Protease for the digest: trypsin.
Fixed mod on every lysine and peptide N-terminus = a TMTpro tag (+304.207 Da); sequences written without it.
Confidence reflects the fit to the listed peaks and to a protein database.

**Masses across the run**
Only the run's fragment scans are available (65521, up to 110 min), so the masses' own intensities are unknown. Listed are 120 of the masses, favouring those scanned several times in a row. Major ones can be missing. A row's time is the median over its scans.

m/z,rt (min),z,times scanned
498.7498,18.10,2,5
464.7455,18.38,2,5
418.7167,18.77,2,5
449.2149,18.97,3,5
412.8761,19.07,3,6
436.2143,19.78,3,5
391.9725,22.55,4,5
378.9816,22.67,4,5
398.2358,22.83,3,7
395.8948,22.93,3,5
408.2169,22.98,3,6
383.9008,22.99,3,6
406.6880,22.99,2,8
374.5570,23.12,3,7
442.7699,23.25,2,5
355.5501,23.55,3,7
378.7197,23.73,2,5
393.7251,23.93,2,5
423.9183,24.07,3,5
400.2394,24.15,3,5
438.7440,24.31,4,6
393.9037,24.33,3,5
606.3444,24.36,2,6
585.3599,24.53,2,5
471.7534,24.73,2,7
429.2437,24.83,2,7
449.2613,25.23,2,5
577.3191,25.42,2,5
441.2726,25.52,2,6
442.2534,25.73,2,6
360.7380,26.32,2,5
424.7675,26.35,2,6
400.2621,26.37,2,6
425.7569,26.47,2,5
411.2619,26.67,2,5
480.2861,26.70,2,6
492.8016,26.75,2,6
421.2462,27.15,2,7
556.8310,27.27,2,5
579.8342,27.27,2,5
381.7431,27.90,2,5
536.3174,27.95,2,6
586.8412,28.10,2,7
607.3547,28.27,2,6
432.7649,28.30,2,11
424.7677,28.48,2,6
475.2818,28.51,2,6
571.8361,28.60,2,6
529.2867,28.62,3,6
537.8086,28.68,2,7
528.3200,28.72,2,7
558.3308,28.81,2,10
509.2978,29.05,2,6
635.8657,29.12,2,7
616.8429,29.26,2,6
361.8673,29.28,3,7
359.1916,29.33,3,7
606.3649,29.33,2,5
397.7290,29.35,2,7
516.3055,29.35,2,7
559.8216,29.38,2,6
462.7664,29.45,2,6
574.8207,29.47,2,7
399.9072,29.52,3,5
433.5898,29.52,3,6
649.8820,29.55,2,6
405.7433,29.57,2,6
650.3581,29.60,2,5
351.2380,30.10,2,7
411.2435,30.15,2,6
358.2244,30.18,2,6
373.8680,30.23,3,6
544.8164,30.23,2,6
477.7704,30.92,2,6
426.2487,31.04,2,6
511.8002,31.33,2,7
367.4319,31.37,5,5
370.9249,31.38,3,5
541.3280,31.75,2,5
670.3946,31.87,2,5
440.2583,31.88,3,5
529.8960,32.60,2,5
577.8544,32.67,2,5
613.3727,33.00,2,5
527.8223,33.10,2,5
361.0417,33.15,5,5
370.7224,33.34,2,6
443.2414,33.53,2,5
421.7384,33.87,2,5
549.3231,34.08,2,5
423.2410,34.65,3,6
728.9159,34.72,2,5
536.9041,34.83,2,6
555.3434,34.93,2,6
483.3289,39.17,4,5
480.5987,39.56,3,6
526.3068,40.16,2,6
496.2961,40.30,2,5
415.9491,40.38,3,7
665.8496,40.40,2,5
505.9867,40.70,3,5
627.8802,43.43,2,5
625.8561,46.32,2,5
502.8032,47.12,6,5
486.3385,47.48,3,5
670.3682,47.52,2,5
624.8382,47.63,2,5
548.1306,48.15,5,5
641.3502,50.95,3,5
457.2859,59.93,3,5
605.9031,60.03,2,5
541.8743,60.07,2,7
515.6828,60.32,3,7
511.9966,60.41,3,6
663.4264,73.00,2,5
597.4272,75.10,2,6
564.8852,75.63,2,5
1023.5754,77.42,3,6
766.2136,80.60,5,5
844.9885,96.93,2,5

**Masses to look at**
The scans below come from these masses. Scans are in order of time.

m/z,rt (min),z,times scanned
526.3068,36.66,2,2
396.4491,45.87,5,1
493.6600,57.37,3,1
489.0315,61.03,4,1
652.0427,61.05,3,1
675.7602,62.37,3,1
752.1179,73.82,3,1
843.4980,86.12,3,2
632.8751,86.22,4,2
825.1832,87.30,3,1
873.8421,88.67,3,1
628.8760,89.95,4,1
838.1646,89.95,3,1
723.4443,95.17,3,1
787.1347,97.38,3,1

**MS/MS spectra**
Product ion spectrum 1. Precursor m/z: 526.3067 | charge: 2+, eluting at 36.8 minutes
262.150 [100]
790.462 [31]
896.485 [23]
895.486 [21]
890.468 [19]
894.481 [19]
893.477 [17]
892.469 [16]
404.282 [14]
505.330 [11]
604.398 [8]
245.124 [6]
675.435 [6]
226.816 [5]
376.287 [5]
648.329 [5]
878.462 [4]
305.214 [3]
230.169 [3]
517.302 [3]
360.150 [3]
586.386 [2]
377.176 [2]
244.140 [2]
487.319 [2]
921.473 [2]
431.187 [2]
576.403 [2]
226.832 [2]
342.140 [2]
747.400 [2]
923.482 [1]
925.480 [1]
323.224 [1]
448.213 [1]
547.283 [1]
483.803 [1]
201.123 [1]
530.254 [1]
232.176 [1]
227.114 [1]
Ranked matches:
#1 VTVADSR (confidence 99%)
Identified fragments:
262.150	y(2)
790.462	b(5)
404.282	b(1)
505.330	b(2)
604.398	b(3)
245.124	y(2)-17
675.435	b(4)
376.287	a(1)
648.329	y(6)
305.214	intact tag
517.302	precursor-18(2+)
360.150	y(3)-17
586.386	b(3)-18
377.176	y(3)
244.140	y(2)-18
487.319	b(2)-18
431.187	y(4)-17
576.403	a(3)
448.213	y(4)
547.283	y(5)
201.123	int TV
530.254	y(5)-17

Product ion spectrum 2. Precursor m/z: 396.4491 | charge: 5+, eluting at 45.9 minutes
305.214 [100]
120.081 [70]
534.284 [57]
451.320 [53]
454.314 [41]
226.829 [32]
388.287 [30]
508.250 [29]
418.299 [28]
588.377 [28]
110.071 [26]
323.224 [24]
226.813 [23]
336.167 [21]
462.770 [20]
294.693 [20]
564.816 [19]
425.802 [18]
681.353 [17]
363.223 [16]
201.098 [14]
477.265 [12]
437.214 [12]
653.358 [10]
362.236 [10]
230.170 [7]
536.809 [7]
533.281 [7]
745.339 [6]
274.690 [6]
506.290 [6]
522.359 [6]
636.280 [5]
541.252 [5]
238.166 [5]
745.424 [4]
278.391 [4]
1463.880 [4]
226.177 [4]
Ranked matches:
#1 LKGFAQHHK (confidence 99%)
Identified fragments:
305.214	intact tag
120.081	imm. F
451.320	y(1)
454.314	b(3)(2+)
418.299	b(1)
588.377	y(2)
110.071	imm. H
462.770	y(5)(2+)
294.693	y(2)(2+)
564.816	y(7)(2+)
425.802	b(2)(2+)
363.223	y(3)(2+)

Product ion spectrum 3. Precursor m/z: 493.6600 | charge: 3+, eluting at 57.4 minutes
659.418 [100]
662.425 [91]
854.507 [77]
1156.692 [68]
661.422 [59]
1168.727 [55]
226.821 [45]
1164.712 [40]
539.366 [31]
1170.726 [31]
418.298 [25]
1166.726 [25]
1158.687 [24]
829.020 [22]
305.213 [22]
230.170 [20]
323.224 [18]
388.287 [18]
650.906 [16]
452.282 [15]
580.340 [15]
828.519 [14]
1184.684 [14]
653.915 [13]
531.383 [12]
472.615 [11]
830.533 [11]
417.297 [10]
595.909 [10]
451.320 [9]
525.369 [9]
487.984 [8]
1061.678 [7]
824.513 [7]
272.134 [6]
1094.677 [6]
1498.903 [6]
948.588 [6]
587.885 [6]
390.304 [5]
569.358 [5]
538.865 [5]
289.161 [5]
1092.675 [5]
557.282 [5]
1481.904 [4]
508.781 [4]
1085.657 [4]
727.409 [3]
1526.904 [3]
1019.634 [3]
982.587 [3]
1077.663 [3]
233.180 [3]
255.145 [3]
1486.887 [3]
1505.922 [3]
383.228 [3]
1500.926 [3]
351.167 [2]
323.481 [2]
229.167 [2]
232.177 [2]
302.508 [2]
Ranked matches:
#1 LINKLNR (confidence 40%)
Identified fragments:
539.366	b(4)(2+)
418.298	b(1)
305.213	intact tag
531.383	b(2)
595.909	b(5)(2+)
487.984	precursor-17(3+)
1061.678	y(6)
272.134	y(2)-17
948.588	y(5)
390.304	a(1)
289.161	y(2)

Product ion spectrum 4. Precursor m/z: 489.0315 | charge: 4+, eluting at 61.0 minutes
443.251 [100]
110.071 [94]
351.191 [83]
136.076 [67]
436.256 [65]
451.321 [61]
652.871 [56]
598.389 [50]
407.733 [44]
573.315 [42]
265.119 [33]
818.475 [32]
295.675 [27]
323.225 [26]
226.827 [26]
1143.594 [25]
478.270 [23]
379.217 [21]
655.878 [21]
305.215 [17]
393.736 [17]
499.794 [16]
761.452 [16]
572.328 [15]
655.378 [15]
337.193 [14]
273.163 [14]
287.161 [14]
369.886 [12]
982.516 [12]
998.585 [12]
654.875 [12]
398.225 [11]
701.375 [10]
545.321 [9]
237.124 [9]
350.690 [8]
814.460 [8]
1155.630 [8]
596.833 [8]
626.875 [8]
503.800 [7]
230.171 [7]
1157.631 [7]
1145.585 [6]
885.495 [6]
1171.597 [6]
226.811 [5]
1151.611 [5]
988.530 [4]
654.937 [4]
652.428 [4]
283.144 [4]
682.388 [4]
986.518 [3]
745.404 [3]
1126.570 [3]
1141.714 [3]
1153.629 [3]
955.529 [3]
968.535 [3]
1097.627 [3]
Ranked matches:
#1 MHQIALHGYFK (confidence 99%)
Identified fragments:
443.251	b(5)(2+)
110.071	imm. H
351.191	b(3)(2+)
136.076	imm. Y
436.256	b(1)
451.321	y(1)
598.389	y(2)
407.733	b(4)(2+)
573.315	b(2)
818.475	y(4)
478.270	y(5)(2+)
379.217	b(7)(3+)
305.215	intact tag
499.794	b(6)(2+)
761.452	y(3)
287.161	b(2)(2+)
998.585	b(6)
398.225	b(8)(3+)
701.375	b(3)
545.321	a(2)
814.460	b(4)
596.833	b(8)(2+)
626.875	y(8)(2+)
885.495	b(5)
682.388	y(9)-17(2+)
955.529	y(5)

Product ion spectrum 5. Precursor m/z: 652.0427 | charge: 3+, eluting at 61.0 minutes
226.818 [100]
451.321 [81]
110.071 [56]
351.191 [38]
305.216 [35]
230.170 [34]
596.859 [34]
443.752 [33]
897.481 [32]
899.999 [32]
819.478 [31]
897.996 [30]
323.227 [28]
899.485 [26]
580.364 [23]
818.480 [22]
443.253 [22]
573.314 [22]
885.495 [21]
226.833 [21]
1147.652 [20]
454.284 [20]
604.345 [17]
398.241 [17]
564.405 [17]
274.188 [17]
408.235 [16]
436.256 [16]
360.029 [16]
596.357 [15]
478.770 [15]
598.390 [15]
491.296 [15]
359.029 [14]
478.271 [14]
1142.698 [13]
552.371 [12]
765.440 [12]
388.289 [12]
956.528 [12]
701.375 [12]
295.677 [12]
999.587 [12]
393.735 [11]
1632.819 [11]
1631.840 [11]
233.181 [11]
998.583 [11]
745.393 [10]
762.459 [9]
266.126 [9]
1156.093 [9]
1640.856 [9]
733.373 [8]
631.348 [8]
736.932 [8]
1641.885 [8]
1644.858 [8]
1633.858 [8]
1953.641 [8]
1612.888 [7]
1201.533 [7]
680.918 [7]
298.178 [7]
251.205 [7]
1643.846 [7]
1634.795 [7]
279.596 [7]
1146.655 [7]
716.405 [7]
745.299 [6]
Ranked matches:
#1 MHQIALHGYFK via the M+1 peak (confidence 99%)
Identified fragments:
451.321	y(1)
110.071	imm. H
351.191	b(3)(2+)
305.216	intact tag
443.752	b(5)(2+)+i
819.478	y(4)+i
818.480	y(4)
443.253	b(5)(2+)
573.314	b(2)
885.495	b(5)
436.256	b(1)
478.770	y(5)(2+)+i
598.390	y(2)
478.271	y(5)(2+)
701.375	b(3)
999.587	b(6)+i
998.583	b(6)

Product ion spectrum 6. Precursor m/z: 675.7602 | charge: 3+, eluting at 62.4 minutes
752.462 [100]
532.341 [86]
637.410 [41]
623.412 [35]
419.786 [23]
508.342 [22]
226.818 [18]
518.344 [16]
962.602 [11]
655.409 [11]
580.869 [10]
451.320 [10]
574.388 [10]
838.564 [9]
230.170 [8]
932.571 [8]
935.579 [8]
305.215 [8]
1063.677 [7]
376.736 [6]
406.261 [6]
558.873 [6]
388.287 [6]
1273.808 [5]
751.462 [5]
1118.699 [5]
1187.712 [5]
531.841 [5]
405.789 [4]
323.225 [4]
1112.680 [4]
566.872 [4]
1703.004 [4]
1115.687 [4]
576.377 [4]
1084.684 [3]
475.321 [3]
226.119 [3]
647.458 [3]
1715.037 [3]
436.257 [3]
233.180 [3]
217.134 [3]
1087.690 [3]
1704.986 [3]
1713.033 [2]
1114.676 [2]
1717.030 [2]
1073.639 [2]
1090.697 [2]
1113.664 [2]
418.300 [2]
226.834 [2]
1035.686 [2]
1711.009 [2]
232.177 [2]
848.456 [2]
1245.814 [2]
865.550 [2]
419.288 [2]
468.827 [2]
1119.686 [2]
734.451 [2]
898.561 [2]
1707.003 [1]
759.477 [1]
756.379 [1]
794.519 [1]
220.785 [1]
Ranked matches:
#1 TKPQPIPFGK (confidence 99%)
Identified fragments:
752.462	y(4)
532.341	b(4)(2+)
637.410	b(6)(2+)
419.786	b(2)(2+)
508.342	y(2)
962.602	y(6)
655.409	y(3)
580.869	b(5)(2+)
451.320	y(1)
838.564	b(2)
305.215	intact tag
1063.677	b(4)
376.736	y(4)(2+)
406.261	b(1)
1273.808	b(6)
1187.712	y(8)
226.119	int PQ
436.257	int PQPI
1073.639	y(7)-17
1035.686	a(4)
1245.814	a(6)
865.550	y(5)
734.451	y(4)-18
759.477	b(8)(2+)

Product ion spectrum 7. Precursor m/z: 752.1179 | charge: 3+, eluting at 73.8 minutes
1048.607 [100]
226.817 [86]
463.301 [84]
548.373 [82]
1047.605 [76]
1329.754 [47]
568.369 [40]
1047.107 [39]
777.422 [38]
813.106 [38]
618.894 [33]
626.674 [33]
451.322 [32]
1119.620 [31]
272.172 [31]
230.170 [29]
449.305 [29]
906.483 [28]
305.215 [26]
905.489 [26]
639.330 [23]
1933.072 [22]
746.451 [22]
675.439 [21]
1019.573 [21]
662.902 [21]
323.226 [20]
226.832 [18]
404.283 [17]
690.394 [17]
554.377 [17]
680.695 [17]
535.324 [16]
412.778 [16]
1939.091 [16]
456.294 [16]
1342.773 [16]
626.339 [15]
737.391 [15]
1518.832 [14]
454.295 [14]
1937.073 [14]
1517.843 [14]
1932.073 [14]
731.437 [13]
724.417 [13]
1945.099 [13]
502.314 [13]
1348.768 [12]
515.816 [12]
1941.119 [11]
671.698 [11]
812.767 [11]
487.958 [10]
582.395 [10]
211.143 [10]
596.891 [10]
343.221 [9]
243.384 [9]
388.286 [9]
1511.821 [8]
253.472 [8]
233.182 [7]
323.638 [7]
Ranked matches:
#1 KSTPITLQSFSPALR (confidence 99%)
Identified fragments:
463.301	b(3)(2+)
1329.754	y(12)
568.369	b(5)(2+)
777.422	y(7)
618.894	b(6)(2+)
1119.620	y(10)
305.215	intact tag
905.489	y(8)
746.451	precursor-17(3+)
675.439	b(7)(2+)
690.394	y(6)
412.778	b(2)(2+)
456.294	y(4)
454.295	b(3)-18(2+)
1517.843	y(14)

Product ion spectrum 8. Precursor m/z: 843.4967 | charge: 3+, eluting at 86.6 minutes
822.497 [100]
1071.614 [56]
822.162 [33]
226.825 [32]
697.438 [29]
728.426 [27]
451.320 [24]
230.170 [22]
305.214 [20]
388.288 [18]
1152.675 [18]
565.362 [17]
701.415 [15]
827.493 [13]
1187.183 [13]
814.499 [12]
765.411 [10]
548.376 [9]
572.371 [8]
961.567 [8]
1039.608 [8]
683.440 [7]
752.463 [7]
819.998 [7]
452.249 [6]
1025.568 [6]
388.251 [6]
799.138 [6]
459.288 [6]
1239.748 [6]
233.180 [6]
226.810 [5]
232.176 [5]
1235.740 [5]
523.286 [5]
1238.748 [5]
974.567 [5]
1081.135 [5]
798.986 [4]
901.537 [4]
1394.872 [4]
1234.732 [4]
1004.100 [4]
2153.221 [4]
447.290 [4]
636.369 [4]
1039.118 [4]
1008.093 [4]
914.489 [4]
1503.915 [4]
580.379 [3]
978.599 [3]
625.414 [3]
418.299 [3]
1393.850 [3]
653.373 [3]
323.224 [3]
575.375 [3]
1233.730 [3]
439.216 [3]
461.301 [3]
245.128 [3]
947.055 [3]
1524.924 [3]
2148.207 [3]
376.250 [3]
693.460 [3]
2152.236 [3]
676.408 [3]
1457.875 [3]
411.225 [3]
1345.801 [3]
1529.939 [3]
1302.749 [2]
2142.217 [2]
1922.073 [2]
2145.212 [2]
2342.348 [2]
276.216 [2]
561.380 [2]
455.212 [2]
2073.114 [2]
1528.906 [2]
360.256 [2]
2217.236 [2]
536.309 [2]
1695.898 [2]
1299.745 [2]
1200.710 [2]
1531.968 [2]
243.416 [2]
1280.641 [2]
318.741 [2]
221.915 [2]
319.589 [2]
Ranked matches:
#1 M(ox)ALELFKPFVYNK (confidence 99%)
Identified fragments:
822.497	int ELFK
1071.614	y(6)
822.162	precursor-64(3+)
728.426	y(3)
451.320	y(1)
305.214	intact tag
565.362	y(2)
701.415	b(4)-64
827.493	y(4)
814.499	b(5)-64
765.411	b(4)
572.371	b(3)-64
961.567	b(6)-64
752.463	y(7)(2+)
452.249	b(1)
1025.568	b(6)
459.288	b(2)-64
523.286	b(2)
974.567	y(5)
636.369	b(3)
1039.118	y(12)(2+)
1503.915	y(7)
947.055	y(10)(2+)
693.460	int LFK
1457.875	b(7)
536.309	y(6)(2+)

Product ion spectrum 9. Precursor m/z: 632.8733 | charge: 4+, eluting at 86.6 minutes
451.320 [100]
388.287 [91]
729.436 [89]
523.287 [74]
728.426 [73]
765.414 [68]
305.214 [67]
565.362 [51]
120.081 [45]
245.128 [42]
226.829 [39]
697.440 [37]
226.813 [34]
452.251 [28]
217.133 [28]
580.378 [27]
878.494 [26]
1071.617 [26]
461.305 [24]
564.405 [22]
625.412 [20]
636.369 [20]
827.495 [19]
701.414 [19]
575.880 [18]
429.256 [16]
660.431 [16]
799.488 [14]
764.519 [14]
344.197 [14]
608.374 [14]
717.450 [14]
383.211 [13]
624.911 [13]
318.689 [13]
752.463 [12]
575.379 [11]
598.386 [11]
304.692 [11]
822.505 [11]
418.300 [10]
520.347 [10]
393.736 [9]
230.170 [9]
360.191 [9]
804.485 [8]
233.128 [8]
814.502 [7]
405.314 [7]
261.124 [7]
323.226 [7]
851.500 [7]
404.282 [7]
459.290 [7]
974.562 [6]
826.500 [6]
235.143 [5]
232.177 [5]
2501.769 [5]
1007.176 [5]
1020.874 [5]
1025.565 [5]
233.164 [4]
Same neutral mass as scan 8, at another charge and at about the same time. Recurring here: that scan's b(6), y(1), y(2), y(3), y(4), y(5), y(6) and y(7)(2+).
Ranked matches:
#1 M(ox)ALELFKPFVYNK (confidence 99%)
Identified fragments:
451.320	y(1)
729.436	b(7)(2+)
523.287	b(2)
728.426	y(3)
765.414	b(4)
305.214	intact tag
565.362	y(2)
120.081	imm. F
245.128	int PF
452.251	b(1)
217.133	int PF-28
580.378	int FK
878.494	b(5)
1071.617	y(6)
636.369	b(3)
827.495	y(4)
701.414	b(4)-64
344.197	int PFV
608.374	a(3)
752.463	y(7)(2+)
822.505	int ELFK
814.502	b(5)-64
851.500	b(9)(2+)
459.290	b(2)-64
974.562	y(5)
1025.565	b(6)

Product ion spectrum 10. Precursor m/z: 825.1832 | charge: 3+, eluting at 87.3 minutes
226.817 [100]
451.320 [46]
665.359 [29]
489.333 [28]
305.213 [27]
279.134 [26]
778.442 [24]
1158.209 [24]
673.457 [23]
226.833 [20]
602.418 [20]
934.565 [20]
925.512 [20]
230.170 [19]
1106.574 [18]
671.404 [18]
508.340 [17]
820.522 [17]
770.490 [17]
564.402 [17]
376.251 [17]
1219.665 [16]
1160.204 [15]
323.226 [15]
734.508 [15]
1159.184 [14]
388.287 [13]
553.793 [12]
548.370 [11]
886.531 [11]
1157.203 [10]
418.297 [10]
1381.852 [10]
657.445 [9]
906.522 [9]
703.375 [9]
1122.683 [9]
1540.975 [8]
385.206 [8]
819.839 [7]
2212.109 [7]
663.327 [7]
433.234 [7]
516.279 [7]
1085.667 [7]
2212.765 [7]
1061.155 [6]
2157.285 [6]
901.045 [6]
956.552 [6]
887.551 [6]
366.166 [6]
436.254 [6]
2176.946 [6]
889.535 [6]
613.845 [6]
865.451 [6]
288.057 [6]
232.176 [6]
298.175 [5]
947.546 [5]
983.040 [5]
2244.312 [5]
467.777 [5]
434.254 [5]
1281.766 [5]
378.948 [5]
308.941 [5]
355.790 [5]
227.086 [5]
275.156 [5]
Ranked matches:
#1 ALIAFNPEFKGILK (confidence 99%)
Identified fragments:
451.320	y(1)
489.333	b(2)
305.213	intact tag
673.457	b(4)
602.418	b(3)
934.565	b(6)
820.522	b(5)
770.490	y(8)(2+)
564.402	y(2)
376.251	b(1)
734.508	y(4)
657.445	y(6)(2+)
901.045	y(10)(2+)

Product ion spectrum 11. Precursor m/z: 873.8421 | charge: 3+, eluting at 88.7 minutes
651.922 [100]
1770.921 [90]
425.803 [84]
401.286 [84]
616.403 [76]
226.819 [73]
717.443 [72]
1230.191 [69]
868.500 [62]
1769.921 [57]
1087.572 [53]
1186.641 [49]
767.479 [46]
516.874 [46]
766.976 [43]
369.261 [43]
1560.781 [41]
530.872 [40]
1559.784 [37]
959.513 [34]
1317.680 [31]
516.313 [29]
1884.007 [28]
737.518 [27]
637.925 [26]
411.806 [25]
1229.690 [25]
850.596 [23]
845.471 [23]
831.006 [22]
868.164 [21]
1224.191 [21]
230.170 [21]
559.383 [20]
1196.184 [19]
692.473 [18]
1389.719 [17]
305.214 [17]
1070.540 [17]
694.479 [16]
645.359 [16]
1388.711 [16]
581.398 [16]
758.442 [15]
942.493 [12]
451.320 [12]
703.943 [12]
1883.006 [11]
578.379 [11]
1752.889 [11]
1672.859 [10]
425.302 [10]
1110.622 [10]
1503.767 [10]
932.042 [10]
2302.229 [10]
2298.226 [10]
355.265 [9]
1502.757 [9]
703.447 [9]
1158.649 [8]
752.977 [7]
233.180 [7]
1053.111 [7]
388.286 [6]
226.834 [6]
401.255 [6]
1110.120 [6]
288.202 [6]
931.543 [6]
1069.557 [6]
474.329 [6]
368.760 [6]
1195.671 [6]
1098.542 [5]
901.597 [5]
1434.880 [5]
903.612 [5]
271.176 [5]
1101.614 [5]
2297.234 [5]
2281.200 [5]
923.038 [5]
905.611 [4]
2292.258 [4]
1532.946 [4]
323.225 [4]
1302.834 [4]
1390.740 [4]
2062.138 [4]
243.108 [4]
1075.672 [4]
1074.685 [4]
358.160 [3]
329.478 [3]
Ranked matches:
#1 KLPLGNAMVQNSLEDLLR (confidence 99%)
Identified fragments:
651.922	b(7)(2+)
1770.921	y(16)+i
425.803	b(2)(2+)
401.286	y(3)
616.403	b(6)(2+)
717.443	b(8)(2+)
868.500	precursor-17(3+)+i
1769.921	y(16)
1087.572	y(9)
1186.641	y(10)
767.479	b(9)(2+)+i
766.976	b(9)(2+)
369.261	b(1)(2+)
1560.781	y(14)+i
530.872	b(4)(2+)
1559.784	y(14)
959.513	y(8)
1317.680	y(11)
516.313	y(4)
737.518	b(1)
850.596	b(2)
845.471	y(7)
831.006	b(10)(2+)
868.164	precursor-17(3+)
559.383	b(5)(2+)
1389.719	y(12)+i
305.214	intact tag
1070.540	y(9)-17
645.359	y(5)
1388.711	y(12)
758.442	y(6)
942.493	y(8)-17
1883.006	y(17)
1752.889	y(16)-17
1672.859	y(15)
1110.622	b(15)(2+)+i
1503.767	y(13)+i
932.042	b(12)(2+)+i
1502.757	y(13)
1110.120	b(15)(2+)
288.202	y(2)
931.543	b(12)(2+)
1069.557	y(9)-18
474.329	b(3)(2+)
271.176	y(2)-17
1101.614	b(15)-17(2+)
923.038	b(12)-17(2+)
1532.946	b(9)
1302.834	b(7)
243.108	int QN
358.160	int LED

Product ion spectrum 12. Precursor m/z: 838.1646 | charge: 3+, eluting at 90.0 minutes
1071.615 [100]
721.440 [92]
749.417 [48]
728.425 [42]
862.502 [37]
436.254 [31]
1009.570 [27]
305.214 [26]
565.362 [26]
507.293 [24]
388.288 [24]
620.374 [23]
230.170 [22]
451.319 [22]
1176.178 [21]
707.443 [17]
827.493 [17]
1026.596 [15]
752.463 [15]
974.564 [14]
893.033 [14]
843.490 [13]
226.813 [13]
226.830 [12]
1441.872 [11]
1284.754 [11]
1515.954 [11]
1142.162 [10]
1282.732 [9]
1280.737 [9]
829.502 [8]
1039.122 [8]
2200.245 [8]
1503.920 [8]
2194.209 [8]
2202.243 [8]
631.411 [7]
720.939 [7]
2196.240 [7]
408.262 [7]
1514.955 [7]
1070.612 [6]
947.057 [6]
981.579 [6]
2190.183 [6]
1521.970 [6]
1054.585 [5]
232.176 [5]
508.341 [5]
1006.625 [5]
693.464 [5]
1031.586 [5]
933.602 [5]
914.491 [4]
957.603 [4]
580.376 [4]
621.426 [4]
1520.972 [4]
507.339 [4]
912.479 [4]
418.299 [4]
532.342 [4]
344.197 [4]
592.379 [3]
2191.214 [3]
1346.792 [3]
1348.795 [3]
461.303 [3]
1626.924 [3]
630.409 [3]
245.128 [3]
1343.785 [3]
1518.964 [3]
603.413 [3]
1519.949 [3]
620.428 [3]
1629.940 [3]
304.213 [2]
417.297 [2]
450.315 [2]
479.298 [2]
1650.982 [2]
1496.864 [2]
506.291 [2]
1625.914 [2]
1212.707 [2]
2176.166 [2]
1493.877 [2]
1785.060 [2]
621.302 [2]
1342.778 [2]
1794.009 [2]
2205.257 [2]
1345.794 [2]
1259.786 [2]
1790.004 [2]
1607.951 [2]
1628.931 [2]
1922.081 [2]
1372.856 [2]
Against scan 9, this peptide measures about 15.99 Da lighter. Recurring here: that scan's y(1), y(2), y(3), y(4), y(5), y(6) and y(7)(2+). Shifted by that mass: scan 9's b(1) to 436.254, b(2) to 507.293, b(3) to 620.374, b(4) to 749.417, b(5) to 862.502.
Ranked matches:
#1 MALELFKPFVYNK (confidence 99%)
Identified fragments:
1071.615	y(6)
721.440	b(7)(2+)
749.417	b(4)
728.425	y(3)
862.502	b(5)
436.254	b(1)
1009.570	b(6)
305.214	intact tag
565.362	y(2)
507.293	b(2)
620.374	b(3)
451.319	y(1)
827.493	y(4)
752.463	y(7)(2+)
974.564	y(5)
893.033	b(10)(2+)
1441.872	b(7)
1039.122	y(12)(2+)
1503.920	y(7)
408.262	a(1)
947.057	y(10)(2+)
981.579	a(6)
1054.585	y(6)-17
693.464	int LFK
1031.586	b(12)(2+)
580.376	int FK
344.197	int PFV
592.379	a(3)
245.128	int PF
479.298	a(2)
1650.982	y(8)
1785.060	b(10)
621.302	int PFVYN
Another precursor seems to contribute: LNVLVNVLGK/2 at m/z 839.05, with y(2) 508.341, b(2) 532.342, y(3) 621.426, b(3) 631.411, y(6) 933.602, b(6) 957.603

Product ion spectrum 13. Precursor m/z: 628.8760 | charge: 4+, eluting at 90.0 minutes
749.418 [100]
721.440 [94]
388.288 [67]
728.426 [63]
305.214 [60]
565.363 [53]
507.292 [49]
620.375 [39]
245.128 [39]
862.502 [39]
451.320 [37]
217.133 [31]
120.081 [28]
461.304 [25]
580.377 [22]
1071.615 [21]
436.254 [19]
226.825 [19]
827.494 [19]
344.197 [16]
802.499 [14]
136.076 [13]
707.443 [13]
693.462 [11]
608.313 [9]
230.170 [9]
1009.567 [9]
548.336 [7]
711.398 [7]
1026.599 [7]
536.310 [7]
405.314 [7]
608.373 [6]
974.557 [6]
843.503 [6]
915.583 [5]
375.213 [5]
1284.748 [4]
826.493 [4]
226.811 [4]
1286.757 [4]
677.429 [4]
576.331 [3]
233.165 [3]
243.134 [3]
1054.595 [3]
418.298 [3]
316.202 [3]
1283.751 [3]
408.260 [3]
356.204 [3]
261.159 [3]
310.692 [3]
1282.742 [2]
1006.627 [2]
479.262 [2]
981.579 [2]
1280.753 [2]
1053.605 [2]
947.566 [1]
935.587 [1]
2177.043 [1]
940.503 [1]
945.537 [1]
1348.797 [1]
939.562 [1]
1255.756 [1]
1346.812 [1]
Same neutral mass as scan 12, at another charge and at about the same time. Recurring here: scan 12's b(6), b(7)(2+), y(1), y(2), y(3), y(4), y(5) and y(6).
Ranked matches:
#1 MALELFKPFVYNK (confidence 99%)
Identified fragments:
749.418	b(4)
721.440	b(7)(2+)
728.426	y(3)
305.214	intact tag
565.363	y(2)
507.292	b(2)
620.375	b(3)
245.128	int PF
862.502	b(5)
451.320	y(1)
217.133	int PF-28
120.081	imm. F
580.377	int FK
1071.615	y(6)
436.254	b(1)
827.494	y(4)
344.197	int PFV
136.076	imm. Y
693.462	int LFK
1009.567	b(6)
548.336	y(2)-17
711.398	y(3)-17
536.310	y(6)(2+)
974.557	y(5)
843.503	b(9)(2+)
677.429	int FKP
233.165	int LF-28
243.134	int LE
1054.595	y(6)-17
408.260	a(1)
356.204	y(3)-17(2+)
261.159	int LF
981.579	a(6)

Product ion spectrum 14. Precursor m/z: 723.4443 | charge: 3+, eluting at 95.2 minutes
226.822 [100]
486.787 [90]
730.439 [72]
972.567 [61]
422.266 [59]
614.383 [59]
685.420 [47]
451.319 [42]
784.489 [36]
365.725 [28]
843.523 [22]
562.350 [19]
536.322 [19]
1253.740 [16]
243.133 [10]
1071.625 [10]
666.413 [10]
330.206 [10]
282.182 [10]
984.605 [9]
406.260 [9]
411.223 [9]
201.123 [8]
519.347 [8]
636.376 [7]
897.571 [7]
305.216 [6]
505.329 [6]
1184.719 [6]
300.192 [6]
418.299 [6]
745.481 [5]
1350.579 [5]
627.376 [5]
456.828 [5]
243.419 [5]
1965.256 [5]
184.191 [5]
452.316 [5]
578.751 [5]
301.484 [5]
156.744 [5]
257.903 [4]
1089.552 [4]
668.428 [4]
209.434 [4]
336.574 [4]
Ranked matches:
#1 LSGPALEVLSIVAYK (confidence 99%)
Identified fragments:
730.439	b(5)
972.567	b(7)
614.383	y(2)
685.420	y(3)
451.319	y(1)
784.489	y(4)
843.523	b(6)
562.350	b(3)
1253.740	b(10)-18
243.133	int LE
282.182	int PAL
984.605	y(6)
411.223	int PALE
201.123	int LS
897.571	y(5)
305.216	intact tag
505.329	b(2)
1184.719	b(9)
300.192	int VLS
418.299	b(1)

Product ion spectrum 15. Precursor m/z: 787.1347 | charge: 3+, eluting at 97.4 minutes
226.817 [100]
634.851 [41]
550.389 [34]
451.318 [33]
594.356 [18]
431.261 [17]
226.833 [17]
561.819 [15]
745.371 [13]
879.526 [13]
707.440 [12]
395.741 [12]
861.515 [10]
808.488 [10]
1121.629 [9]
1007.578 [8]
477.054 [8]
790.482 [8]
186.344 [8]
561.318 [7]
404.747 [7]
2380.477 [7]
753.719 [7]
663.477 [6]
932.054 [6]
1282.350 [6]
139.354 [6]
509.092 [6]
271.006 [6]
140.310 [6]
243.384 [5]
Ranked matches:
#1 FAALTAQNFISDLLVK (confidence 99%)
Identified fragments:
550.389	y(2)
451.318	y(1)
594.356	b(3)
879.526	b(6)
707.440	b(4)
861.515	b(6)-18
808.488	b(5)
1121.629	b(8)
1007.578	b(7)
790.482	b(5)-18
663.477	y(3)

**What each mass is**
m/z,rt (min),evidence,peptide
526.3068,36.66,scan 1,VTVADSR
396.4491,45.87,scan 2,LKGFAQHHK
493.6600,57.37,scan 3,LINKLNR (only a guess)
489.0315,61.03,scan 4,MHQIALHGYFK
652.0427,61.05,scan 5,MHQIALHGYFK via the M+1 peak
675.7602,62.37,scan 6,TKPQPIPFGK
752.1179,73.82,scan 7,KSTPITLQSFSPALR
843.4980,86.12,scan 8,M(ox)ALELFKPFVYNK
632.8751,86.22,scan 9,M(ox)ALELFKPFVYNK
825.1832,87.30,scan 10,ALIAFNPEFKGILK
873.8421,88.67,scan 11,KLPLGNAMVQNSLEDLLR
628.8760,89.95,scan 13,MALELFKPFVYNK
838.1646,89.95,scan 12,MALELFKPFVYNK
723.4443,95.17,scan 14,LSGPALEVLSIVAYK
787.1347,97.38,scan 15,FAALTAQNFISDLLVK